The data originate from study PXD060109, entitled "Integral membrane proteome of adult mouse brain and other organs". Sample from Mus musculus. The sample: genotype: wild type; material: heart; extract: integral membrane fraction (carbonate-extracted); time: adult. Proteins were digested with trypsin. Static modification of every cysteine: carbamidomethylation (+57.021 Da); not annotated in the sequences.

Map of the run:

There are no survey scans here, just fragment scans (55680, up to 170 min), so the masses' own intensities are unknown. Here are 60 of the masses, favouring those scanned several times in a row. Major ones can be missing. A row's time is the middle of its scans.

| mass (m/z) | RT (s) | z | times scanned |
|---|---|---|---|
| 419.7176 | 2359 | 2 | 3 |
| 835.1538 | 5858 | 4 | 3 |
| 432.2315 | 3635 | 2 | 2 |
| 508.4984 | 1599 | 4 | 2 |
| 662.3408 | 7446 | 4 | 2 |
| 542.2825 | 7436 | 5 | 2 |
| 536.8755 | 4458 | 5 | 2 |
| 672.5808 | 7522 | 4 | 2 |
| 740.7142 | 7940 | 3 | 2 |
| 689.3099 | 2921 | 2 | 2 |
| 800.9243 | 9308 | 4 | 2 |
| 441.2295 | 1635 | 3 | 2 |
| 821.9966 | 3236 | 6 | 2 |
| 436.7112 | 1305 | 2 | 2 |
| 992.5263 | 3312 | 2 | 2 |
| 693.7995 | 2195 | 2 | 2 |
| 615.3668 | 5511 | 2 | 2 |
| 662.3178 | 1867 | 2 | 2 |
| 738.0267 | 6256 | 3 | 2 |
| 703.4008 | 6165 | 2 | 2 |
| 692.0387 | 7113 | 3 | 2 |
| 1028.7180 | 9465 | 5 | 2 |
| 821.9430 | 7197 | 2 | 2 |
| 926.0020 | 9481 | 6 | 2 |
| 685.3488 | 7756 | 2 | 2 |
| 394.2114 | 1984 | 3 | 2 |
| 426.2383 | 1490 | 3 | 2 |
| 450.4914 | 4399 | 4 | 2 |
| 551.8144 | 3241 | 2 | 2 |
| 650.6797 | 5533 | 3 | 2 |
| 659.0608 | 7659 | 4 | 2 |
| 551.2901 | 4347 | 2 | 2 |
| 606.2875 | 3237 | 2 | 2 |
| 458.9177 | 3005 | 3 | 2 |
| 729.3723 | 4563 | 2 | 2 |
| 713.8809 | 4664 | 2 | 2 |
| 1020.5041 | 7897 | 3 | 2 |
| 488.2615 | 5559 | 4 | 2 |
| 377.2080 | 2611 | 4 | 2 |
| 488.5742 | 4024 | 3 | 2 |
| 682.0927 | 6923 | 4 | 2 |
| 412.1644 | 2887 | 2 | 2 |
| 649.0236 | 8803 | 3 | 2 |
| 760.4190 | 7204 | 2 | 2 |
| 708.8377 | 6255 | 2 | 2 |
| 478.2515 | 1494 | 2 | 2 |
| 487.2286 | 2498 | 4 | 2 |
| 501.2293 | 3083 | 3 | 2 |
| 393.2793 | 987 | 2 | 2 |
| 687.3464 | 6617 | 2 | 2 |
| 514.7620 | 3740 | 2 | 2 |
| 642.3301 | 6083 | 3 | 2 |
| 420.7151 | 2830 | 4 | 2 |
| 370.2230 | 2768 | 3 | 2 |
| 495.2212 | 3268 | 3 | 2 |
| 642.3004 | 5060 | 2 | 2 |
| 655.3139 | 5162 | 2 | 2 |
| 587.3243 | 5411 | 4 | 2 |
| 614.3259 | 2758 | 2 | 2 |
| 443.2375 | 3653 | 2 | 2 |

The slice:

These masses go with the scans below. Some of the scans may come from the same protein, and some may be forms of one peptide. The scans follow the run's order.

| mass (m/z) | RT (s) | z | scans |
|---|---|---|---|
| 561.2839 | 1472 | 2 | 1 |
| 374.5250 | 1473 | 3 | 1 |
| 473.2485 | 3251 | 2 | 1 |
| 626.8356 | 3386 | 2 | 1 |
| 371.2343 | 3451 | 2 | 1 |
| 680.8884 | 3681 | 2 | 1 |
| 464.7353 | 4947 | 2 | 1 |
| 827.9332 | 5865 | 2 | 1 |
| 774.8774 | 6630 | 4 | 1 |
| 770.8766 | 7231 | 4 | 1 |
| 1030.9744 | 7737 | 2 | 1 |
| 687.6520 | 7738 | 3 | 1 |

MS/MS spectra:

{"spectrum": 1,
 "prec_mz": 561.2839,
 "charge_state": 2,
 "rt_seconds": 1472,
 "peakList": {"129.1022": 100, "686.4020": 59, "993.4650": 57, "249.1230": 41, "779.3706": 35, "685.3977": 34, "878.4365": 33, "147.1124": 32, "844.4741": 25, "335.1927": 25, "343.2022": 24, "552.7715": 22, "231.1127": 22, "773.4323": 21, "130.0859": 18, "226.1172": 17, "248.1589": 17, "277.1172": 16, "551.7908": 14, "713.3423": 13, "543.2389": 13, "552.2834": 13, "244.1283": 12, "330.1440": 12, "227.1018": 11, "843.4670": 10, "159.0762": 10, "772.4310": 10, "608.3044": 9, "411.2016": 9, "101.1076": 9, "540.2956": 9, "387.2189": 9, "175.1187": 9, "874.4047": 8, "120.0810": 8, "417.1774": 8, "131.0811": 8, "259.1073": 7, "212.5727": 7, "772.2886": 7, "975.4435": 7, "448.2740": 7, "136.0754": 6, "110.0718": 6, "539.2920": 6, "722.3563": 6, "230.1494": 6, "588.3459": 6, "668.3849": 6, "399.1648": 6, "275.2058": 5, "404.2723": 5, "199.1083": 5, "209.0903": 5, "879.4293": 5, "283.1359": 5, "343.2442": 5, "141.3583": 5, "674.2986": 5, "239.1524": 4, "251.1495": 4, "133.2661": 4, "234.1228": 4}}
ID: KDVGNCISTK
Certainty: 0.99
Not ruled out: none found
From: Protein 4.2 (Epb42, P49222)
Labelled peaks: 147.1124 y_1 | 248.1589 y_2 | 335.1927 y_3 | 448.2740 y_4 | 608.3044 y_5 | 722.3563 y_6 | 779.3706 y_7 | 878.4365 y_8 | 993.4650 y_9 | 244.1283 b_2 | 343.2022 b_3 | 674.2986 b_6 | 874.4047 b_8 | 975.4435 b_9 | 129.1022 y_1-H2O | 130.0859 y_1-NH3 | 230.1494 y_2-H2O | 226.1172 b_2-H2O | 227.1018 b_2-NH3 | 249.1230 b_5-NH3^2 | 101.1076 a_1 | 552.2834 parent-H2O^2 | 552.7715 parent-NH3^2
Apparently also in the isolation window: EFASPGQQKK/2 at m/z 560.29, with 275.2058 y_2 | 277.1172 b_2 | 588.3459 y_5 | 685.3977 y_6 | 772.4310 y_7 | 843.4670 y_8

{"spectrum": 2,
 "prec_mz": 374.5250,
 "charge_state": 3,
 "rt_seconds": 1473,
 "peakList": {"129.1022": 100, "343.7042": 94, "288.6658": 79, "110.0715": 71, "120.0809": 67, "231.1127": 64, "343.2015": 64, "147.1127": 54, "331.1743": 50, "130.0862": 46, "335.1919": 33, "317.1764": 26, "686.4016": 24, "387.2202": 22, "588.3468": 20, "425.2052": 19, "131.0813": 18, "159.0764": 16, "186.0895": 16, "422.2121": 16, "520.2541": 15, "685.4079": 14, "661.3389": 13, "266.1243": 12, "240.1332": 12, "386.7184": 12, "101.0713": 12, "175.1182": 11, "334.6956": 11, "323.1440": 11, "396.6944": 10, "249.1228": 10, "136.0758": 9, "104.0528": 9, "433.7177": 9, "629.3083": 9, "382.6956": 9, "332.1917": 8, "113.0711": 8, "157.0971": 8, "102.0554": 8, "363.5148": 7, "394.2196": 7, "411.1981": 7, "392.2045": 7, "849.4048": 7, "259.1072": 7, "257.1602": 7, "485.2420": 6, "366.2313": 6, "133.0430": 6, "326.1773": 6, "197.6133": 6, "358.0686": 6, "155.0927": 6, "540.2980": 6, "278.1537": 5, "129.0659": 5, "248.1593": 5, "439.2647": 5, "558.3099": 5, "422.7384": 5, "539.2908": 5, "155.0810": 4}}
Same neutral mass as scan 1, in a different charge state and at about the same time. Shared peaks include scan 1's b_3, y_1, y_2 and y_3.
ID: KDVGNCISTK
Certainty: 0.90
Not ruled out: none found
From: Protein 4.2 (Epb42, P49222)
Labelled peaks: 147.1127 y_1 | 248.1593 y_2 | 335.1919 y_3 | 343.2015 b_3 | 129.1022 y_1-H2O | 130.0862 y_1-NH3 | 317.1764 y_3-H2O | 326.1773 b_3-NH3 | 249.1228 b_5-NH3^2 | 133.0430 immonium C(cam)

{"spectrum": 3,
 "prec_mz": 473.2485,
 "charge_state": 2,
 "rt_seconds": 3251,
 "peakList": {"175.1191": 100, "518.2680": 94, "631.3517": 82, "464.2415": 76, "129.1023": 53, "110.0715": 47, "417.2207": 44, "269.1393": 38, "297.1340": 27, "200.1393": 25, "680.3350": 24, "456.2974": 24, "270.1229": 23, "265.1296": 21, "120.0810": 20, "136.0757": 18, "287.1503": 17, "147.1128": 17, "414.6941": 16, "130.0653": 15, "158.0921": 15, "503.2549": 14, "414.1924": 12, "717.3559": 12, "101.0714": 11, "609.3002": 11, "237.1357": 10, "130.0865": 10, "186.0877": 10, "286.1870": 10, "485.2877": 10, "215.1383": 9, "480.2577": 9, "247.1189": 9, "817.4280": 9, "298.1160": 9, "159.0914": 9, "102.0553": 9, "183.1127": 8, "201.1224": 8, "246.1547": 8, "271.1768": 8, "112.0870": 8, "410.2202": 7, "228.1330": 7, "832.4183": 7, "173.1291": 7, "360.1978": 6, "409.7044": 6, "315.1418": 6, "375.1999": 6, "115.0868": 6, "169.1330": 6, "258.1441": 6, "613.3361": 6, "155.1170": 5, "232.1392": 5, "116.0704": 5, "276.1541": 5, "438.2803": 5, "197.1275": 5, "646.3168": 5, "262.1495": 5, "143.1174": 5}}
ID: QWLTGQGR
Certainty: 0.99
Not ruled out: none found
From: Protein 4.2 (Epb42, P49222)
Labelled peaks: 175.1191 y_1 | 232.1392 y_2 | 360.1978 y_3 | 417.2207 y_4 | 518.2680 y_5 | 631.3517 y_6 | 817.4280 y_7 | 315.1418 b_2 | 158.0921 y_1-NH3 | 613.3361 y_6-H2O | 297.1340 b_2-H2O | 298.1160 b_2-NH3 | 410.2202 b_3-H2O | 101.0714 a_1 | 287.1503 a_2 | 464.2415 parent-H2O^2 | 186.0877 int. GQ | 197.1275 int. LT-H2O | 215.1383 int. LT | 112.0870 immonium R-NH3 | 159.0914 immonium W

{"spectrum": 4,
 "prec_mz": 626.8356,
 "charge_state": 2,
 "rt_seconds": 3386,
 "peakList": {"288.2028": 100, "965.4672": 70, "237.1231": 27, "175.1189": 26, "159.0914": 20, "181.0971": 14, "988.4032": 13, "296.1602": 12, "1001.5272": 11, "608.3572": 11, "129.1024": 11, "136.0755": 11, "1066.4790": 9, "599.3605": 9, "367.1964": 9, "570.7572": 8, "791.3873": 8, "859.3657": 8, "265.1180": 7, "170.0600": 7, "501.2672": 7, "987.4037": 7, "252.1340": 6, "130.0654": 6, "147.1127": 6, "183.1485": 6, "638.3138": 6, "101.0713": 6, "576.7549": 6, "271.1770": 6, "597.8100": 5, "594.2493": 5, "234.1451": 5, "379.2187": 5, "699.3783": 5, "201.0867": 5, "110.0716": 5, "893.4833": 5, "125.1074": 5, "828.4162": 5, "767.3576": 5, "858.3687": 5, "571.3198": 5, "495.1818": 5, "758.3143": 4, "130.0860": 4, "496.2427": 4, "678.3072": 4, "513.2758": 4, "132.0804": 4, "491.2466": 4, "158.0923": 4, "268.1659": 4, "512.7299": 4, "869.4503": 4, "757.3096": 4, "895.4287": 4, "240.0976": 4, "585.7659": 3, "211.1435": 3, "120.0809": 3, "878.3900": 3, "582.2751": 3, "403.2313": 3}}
ID: no confident match

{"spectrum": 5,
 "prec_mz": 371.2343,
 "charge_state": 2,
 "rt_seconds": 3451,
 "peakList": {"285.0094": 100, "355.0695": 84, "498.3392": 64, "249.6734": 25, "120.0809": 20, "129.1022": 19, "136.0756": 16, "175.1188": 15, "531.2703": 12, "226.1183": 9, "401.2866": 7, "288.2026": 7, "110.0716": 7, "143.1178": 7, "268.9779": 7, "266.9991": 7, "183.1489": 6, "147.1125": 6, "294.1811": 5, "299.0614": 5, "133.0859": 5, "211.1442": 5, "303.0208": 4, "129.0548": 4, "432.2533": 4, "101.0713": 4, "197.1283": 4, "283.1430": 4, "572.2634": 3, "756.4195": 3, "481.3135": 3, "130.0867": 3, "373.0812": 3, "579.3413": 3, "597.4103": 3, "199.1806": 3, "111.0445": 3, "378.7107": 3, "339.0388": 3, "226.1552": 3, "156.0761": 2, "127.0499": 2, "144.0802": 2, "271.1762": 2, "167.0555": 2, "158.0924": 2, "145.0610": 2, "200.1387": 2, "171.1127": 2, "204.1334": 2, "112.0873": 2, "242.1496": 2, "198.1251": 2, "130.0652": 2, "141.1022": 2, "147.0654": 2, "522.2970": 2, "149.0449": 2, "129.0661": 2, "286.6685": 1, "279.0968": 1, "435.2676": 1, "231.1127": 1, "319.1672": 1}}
ID: GSVPILR
Certainty: 0.98
Not ruled out: none found
From: Protein 4.2 (Epb42, P49222)
Labelled peaks: 175.1188 y_1 | 288.2026 y_2 | 401.2866 y_3 | 498.3392 y_4 | 249.6734 y_4^2 | 597.4103 y_5 | 145.0610 b_2 | 158.0924 y_1-NH3 | 271.1762 y_2-NH3 | 481.3135 y_4-NH3 | 127.0499 b_2-H2O | 226.1183 b_3-H2O | 112.0873 immonium R-NH3

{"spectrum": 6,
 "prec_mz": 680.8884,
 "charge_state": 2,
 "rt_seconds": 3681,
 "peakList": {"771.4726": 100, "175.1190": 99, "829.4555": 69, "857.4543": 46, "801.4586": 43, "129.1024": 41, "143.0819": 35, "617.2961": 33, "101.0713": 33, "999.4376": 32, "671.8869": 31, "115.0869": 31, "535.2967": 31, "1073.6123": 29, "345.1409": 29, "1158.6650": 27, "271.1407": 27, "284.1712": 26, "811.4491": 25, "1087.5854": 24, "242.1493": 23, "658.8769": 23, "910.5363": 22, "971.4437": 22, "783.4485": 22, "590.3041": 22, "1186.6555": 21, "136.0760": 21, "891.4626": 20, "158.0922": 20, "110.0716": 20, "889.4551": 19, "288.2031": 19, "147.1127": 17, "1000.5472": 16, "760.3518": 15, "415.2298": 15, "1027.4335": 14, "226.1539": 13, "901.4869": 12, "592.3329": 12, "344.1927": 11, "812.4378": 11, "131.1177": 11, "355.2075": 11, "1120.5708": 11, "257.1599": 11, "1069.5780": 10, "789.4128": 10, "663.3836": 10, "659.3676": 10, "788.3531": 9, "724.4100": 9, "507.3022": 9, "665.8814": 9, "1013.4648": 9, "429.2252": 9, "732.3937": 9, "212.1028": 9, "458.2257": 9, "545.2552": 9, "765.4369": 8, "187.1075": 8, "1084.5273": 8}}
ID: AAQYRPLTVSVR
Certainty: 0.99
Not ruled out: none found
From: Protein 4.2 (Epb42, P49222)
Labelled peaks: 175.1190 y_1 | 771.4726 y_7 | 143.0819 b_2 | 271.1407 b_3 | 590.3041 b_5 | 901.4869 b_8 | 1000.5472 b_9 | 1087.5854 b_10 | 1186.6555 b_11 | 158.0922 y_1-NH3 | 257.1599 y_2-NH3 | 344.1927 y_3-NH3 | 910.5363 y_8-NH3 | 1073.6123 y_9-NH3 | 1069.5780 b_10-H2O | 535.2967 b_10-H2O^2 | 115.0869 a_2 | 1158.6650 a_11 | 671.8869 parent-H2O^2 | 187.1075 int. VS | 101.0713 immonium Q | 136.0760 immonium Y

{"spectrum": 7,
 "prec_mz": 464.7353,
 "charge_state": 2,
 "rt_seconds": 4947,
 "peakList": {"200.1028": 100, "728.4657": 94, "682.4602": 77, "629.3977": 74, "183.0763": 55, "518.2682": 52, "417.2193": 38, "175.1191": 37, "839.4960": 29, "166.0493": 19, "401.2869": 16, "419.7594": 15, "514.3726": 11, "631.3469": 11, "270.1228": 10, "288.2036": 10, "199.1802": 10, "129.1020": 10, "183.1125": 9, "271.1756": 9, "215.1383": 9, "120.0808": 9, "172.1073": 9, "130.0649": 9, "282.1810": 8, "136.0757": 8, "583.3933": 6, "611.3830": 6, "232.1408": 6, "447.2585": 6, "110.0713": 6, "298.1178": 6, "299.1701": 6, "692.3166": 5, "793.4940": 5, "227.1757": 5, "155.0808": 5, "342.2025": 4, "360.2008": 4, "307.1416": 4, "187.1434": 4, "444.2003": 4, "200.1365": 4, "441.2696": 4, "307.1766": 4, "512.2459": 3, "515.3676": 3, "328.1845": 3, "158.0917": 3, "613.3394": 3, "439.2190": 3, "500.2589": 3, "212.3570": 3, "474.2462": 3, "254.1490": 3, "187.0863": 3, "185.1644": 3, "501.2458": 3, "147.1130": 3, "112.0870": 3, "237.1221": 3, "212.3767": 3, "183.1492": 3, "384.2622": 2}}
Relative to scan 3, the neutral mass is about 17.03 Da lighter. Recurring here: that scan's y_1, y_2, y_3, y_4, y_5 and y_6. Shifted by that mass: scan 3's b_2 to 298.1178.
ID: [Gln->pyro-Glu]-QWLTGQGR
Certainty: 0.99
Not ruled out: none found
From: Protein 4.2 (Epb42, P49222)
Labelled peaks: 175.1191 y_1 | 232.1408 y_2 | 360.2008 y_3 | 417.2193 y_4 | 518.2682 y_5 | 631.3469 y_6 | 298.1178 b_2 | 512.2459 b_4 | 158.0917 y_1-NH3 | 500.2589 y_5-H2O | 501.2458 y_5-NH3 | 613.3394 y_6-H2O | 307.1766 y_6-H2O^2 | 270.1228 a_2 | 112.0870 immonium R-NH3

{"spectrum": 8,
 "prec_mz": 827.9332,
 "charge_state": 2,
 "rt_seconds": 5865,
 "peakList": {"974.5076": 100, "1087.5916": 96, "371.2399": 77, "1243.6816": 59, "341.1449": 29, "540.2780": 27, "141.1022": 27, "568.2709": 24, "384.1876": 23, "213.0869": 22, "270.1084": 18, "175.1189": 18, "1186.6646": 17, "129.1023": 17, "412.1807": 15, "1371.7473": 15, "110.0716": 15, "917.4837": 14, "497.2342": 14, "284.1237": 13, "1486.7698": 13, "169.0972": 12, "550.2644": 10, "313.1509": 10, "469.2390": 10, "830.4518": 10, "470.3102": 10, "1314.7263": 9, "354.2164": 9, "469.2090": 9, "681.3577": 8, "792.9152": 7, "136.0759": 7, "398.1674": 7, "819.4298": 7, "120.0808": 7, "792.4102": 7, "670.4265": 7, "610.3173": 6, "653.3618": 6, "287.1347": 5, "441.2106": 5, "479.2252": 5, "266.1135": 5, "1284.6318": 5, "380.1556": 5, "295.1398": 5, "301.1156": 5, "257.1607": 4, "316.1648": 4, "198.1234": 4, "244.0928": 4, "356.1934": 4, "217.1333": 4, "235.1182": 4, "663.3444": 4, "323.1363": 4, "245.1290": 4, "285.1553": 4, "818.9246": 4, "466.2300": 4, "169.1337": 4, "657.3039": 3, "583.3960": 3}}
ID: APN[Deamidated]GAGVLGSCSLVPVR
Certainty: 0.99
Not ruled out: none found
From: Protein 4.2 (Epb42, P49222)
Labelled peaks: 175.1189 y_1 | 371.2399 y_3 | 470.3102 y_4 | 583.3960 y_5 | 670.4265 y_6 | 830.4518 y_7 | 917.4837 y_8 | 974.5076 y_9 | 1087.5916 y_10 | 1186.6646 y_11 | 1243.6816 y_12 | 1314.7263 y_13 | 1371.7473 y_14 | 1486.7698 y_15 | 792.4102 y_16^2 | 169.0972 b_2 | 284.1237 b_3 | 341.1449 b_4 | 412.1807 b_5 | 469.2090 b_6 | 568.2709 b_7 | 681.3577 b_8 | 1284.6318 b_14 | 257.1607 y_2-NH3 | 354.2164 y_3-NH3 | 266.1135 b_3-H2O | 323.1363 b_4-H2O | 550.2644 b_7-H2O | 663.3444 b_8-H2O | 141.1022 a_2 | 313.1509 a_4 | 384.1876 a_5 | 441.2106 a_6 | 540.2780 a_7 | 653.3618 a_8 | 818.9246 parent-H2O^2 | 819.4298 parent-NH3^2 | 213.0869 int. PN[Deamidated] | 244.0928 int. N[Deamidated]GA | 270.1084 int. PN[Deamidated]G | 285.1553 int. GAGV | 301.1156 int. N[Deamidated]GAG | 398.1674 int. PN[Deamidated]GAG | 497.2342 int. PN[Deamidated]GAGV | 792.9152 y_16^2 M+1

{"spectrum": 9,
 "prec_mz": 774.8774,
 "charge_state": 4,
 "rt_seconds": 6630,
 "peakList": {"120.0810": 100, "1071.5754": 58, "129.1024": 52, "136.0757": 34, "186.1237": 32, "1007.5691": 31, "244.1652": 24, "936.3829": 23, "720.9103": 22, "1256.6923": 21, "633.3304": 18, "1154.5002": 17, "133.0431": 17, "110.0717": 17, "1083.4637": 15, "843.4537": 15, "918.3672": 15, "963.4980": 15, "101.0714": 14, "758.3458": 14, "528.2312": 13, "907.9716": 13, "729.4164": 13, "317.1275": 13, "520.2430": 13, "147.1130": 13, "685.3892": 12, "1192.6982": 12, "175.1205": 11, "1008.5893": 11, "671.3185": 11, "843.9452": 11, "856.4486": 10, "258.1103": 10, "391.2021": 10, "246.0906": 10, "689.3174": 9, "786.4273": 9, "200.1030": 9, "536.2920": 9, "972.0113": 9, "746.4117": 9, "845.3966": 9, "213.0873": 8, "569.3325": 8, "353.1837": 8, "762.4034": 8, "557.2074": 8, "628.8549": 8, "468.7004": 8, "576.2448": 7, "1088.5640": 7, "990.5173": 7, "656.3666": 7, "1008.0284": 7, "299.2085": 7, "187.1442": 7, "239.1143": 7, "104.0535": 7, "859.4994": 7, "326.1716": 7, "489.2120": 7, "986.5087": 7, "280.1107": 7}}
ID: YSHTSLSCFAQENMAIGKPDLIIEM[Oxidation]PK
Certainty: 0.99
Not ruled out: none found
From: Protein 4.2 (Epb42, P49222)
Labelled peaks: 147.1130 y_1 | 244.1652 y_2 | 391.2021 y_3 | 520.2430 y_4 | 633.3304 y_5 | 746.4117 y_6 | 859.4994 y_7 | 1071.5754 y_9 | 536.2920 y_9^2 | 1256.6923 y_11 | 628.8549 y_11^2 | 685.3892 y_12^2 | 720.9103 y_13^2 | 786.4273 y_14^2 | 843.4537 y_15^2 | 907.9716 y_16^2 | 972.0113 y_17^2 | 489.2120 b_4 | 576.2448 b_5 | 689.3174 b_6 | 936.3829 b_8 | 468.7004 b_8^2 | 1083.4637 b_9 | 1154.5002 b_10 | 129.1024 y_1-H2O | 569.3325 y_5-CH4SO | 1192.6982 y_11-CH4SO | 963.4980 y_17-NH3^2 | 671.3185 b_6-H2O | 758.3458 b_7-H2O | 918.3672 b_8-H2O | 186.1237 int. GK | 200.1030 int. AQ | 213.0873 int. PD | 239.1143 int. HT | 246.0906 int. NM | 258.1103 int. QE | 299.2085 int. IGK | 317.1275 int. NMA | 326.1716 int. PDL | 101.0714 immonium Q | 104.0535 immonium M | 110.0717 immonium H | 120.0810 immonium F | 133.0431 immonium C(cam) | 136.0757 immonium Y

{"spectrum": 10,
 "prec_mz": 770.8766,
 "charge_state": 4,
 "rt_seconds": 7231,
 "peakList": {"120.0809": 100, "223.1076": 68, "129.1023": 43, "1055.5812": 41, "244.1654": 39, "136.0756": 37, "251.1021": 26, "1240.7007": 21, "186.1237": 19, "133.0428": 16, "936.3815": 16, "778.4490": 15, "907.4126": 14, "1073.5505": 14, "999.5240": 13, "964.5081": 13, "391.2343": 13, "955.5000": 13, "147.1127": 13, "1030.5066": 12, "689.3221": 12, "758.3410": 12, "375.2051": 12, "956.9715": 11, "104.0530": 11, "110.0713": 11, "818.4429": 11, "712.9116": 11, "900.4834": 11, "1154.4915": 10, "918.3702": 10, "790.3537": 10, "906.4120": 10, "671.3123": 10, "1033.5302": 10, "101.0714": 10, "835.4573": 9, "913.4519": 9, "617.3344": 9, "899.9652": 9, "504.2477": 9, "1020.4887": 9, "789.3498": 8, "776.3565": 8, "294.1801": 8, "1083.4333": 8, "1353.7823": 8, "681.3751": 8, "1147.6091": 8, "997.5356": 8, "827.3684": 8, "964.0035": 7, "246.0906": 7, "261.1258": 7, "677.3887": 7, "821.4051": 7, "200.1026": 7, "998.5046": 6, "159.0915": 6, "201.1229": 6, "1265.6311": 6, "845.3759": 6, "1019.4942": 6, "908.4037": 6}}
Compared with scan 9, this peptide measures about 16.00 Da lighter. Recurring here: scan 9's b_6, b_8, b_10, y_1 and y_2. Moved by the same mass: scan 9's y_3 to 375.2051, y_4 to 504.2477, y_5 to 617.3344, y_9 to 1055.5812, y_11 to 1240.7007.
ID: YSHTSLSCFAQENMAIGKPDLIIEMPK
Certainty: 0.99
Not ruled out: none found
From: Protein 4.2 (Epb42, P49222)
Labelled peaks: 147.1127 y_1 | 244.1654 y_2 | 375.2051 y_3 | 504.2477 y_4 | 617.3344 y_5 | 1055.5812 y_9 | 1240.7007 y_11 | 1353.7823 y_12 | 677.3887 y_12^2 | 712.9116 y_13^2 | 835.4573 y_15^2 | 899.9652 y_16^2 | 964.0035 y_17^2 | 999.5240 y_18^2 | 251.1021 b_2 | 689.3221 b_6 | 776.3565 b_7 | 936.3815 b_8 | 1154.4915 b_10 | 129.1023 y_1-H2O | 955.5000 y_17-NH3^2 | 671.3123 b_6-H2O | 758.3410 b_7-H2O | 918.3702 b_8-H2O | 223.1076 a_2 | 186.1237 int. GK | 200.1026 int. AQ | 201.1229 int. SL | 246.0906 int. NM | 101.0714 immonium Q | 104.0530 immonium M | 110.0713 immonium H | 120.0809 immonium F | 133.0428 immonium C(cam) | 136.0756 immonium Y | 964.5081 y_17^2 M+1

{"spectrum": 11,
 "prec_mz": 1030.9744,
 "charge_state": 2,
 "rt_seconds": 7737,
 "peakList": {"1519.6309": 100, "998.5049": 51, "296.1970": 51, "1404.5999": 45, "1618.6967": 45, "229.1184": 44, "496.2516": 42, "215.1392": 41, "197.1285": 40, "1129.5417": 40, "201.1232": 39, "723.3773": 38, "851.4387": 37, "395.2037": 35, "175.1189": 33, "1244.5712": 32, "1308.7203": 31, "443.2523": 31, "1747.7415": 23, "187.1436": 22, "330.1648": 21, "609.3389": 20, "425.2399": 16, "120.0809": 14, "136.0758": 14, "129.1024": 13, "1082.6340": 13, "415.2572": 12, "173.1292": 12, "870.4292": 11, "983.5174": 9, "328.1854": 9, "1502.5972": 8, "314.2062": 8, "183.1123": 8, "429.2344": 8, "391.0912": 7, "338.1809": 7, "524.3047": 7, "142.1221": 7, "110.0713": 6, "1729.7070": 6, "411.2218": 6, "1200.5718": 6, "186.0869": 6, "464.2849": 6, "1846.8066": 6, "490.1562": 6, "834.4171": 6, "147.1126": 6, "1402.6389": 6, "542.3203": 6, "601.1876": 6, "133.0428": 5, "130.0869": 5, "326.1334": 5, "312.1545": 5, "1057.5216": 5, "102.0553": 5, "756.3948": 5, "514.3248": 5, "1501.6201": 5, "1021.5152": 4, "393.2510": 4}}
ID: LTVEVDCDMFQNLTGYR
Certainty: 0.99
Not ruled out: none found
From: Protein 4.2 (Epb42, P49222)
Labelled peaks: 175.1189 y_1 | 338.1809 y_2 | 395.2037 y_3 | 496.2516 y_4 | 609.3389 y_5 | 723.3773 y_6 | 851.4387 y_7 | 998.5049 y_8 | 1129.5417 y_9 | 1244.5712 y_10 | 1404.5999 y_11 | 1519.6309 y_12 | 1618.6967 y_13 | 1747.7415 y_14 | 1846.8066 y_15 | 215.1392 b_2 | 314.2062 b_3 | 443.2523 b_4 | 542.3203 b_5 | 834.4171 y_7-NH3 | 1501.6201 y_12-H2O | 1502.5972 y_12-NH3 | 197.1285 b_2-H2O | 296.1970 b_3-H2O | 425.2399 b_4-H2O | 524.3047 b_5-H2O | 187.1436 a_2 | 415.2572 a_4 | 514.3248 a_5 | 173.1292 int. TV-CO | 183.1123 int. TV-H2O | 201.1232 int. TV | 229.1184 int. VE | 312.1545 int. TVE-H2O | 328.1854 int. VEV | 330.1648 int. TVE | 391.0912 int. DCD | 429.2344 int. TVEV | 490.1562 int. VDCD | 102.0553 immonium E | 120.0809 immonium F | 133.0428 immonium C(cam) | 136.0758 immonium Y

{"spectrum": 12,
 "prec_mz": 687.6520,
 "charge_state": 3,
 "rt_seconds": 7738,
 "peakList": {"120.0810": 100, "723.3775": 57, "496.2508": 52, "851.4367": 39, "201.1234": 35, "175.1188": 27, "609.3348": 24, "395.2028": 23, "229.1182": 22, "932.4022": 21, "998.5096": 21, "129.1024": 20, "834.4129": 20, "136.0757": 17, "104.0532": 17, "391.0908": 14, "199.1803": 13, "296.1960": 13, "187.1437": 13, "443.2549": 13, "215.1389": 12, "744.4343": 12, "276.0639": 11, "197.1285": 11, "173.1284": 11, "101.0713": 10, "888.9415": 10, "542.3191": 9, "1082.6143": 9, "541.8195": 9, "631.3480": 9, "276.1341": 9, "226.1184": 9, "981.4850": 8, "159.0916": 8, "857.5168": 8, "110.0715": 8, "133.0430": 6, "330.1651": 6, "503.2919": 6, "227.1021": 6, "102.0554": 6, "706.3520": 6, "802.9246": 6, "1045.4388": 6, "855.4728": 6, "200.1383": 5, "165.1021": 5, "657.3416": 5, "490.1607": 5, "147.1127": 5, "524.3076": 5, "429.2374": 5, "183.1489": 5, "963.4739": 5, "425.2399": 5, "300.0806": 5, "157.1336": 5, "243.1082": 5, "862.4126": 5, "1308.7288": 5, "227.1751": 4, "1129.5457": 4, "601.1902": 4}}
Same neutral mass as scan 11, in a different charge state and at about the same time. The peaks in common include that scan's y_1, y_3, y_4, y_5, y_6, y_7, y_8 and y_9.
ID: LTVEVDCDMFQNLTGYR
Certainty: 0.99
Not ruled out: none found
From: Protein 4.2 (Epb42, P49222)
Labelled peaks: 175.1188 y_1 | 395.2028 y_3 | 496.2508 y_4 | 609.3348 y_5 | 723.3775 y_6 | 851.4367 y_7 | 998.5096 y_8 | 1129.5457 y_9 | 215.1389 b_2 | 542.3191 b_5 | 657.3416 b_6 | 932.4022 b_8 | 706.3520 y_6-NH3 | 834.4129 y_7-NH3 | 981.4850 y_8-NH3 | 197.1285 b_2-H2O | 296.1960 b_3-H2O | 425.2399 b_4-H2O | 524.3076 b_5-H2O | 1045.4388 b_9-H2O | 187.1437 a_2 | 173.1284 int. TV-CO | 201.1234 int. TV | 229.1182 int. VE | 243.1082 int. QN | 276.0639 int. DC | 276.1341 int. FQ | 330.1651 int. TVE | 391.0908 int. DCD | 429.2374 int. TVEV | 490.1607 int. VDCD | 101.0713 immonium Q | 102.0554 immonium E | 104.0532 immonium M | 120.0810 immonium F | 133.0430 immonium C(cam) | 136.0757 immonium Y

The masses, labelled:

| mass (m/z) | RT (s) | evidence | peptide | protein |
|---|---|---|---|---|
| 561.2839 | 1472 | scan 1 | KDVGNCISTK | Epb42 |
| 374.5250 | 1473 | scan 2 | KDVGNCISTK | Epb42 |
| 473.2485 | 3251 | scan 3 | QWLTGQGR | Epb42 |
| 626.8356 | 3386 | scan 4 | no label | - |
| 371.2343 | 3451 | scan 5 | GSVPILR | Epb42 |
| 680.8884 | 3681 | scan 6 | AAQYRPLTVSVR | Epb42 |
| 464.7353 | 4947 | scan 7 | [Gln->pyro-Glu]-QWLTGQGR | Epb42 |
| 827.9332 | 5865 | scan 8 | APN[Deamidated]GAGVLGSCSLVPVR | Epb42 |
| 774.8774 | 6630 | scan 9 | YSHTSLSCFAQENMAIGKPDLIIEM[Oxidation]PK | Epb42 |
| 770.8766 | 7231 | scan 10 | YSHTSLSCFAQENMAIGKPDLIIEMPK | Epb42 |
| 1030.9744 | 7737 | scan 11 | LTVEVDCDMFQNLTGYR | Epb42 |
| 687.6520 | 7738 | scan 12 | LTVEVDCDMFQNLTGYR | Epb42 |

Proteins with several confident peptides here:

- Scans 1, 2, 3, 5, 6, 7, 8, 9, 10, 11 and 12: 7 peptides of Protein 4.2 (Epb42, P49222). These scans cover residues 247-261, 353-369, 412-421, 570-596, 598-609 and 664-680 of its 691 residues.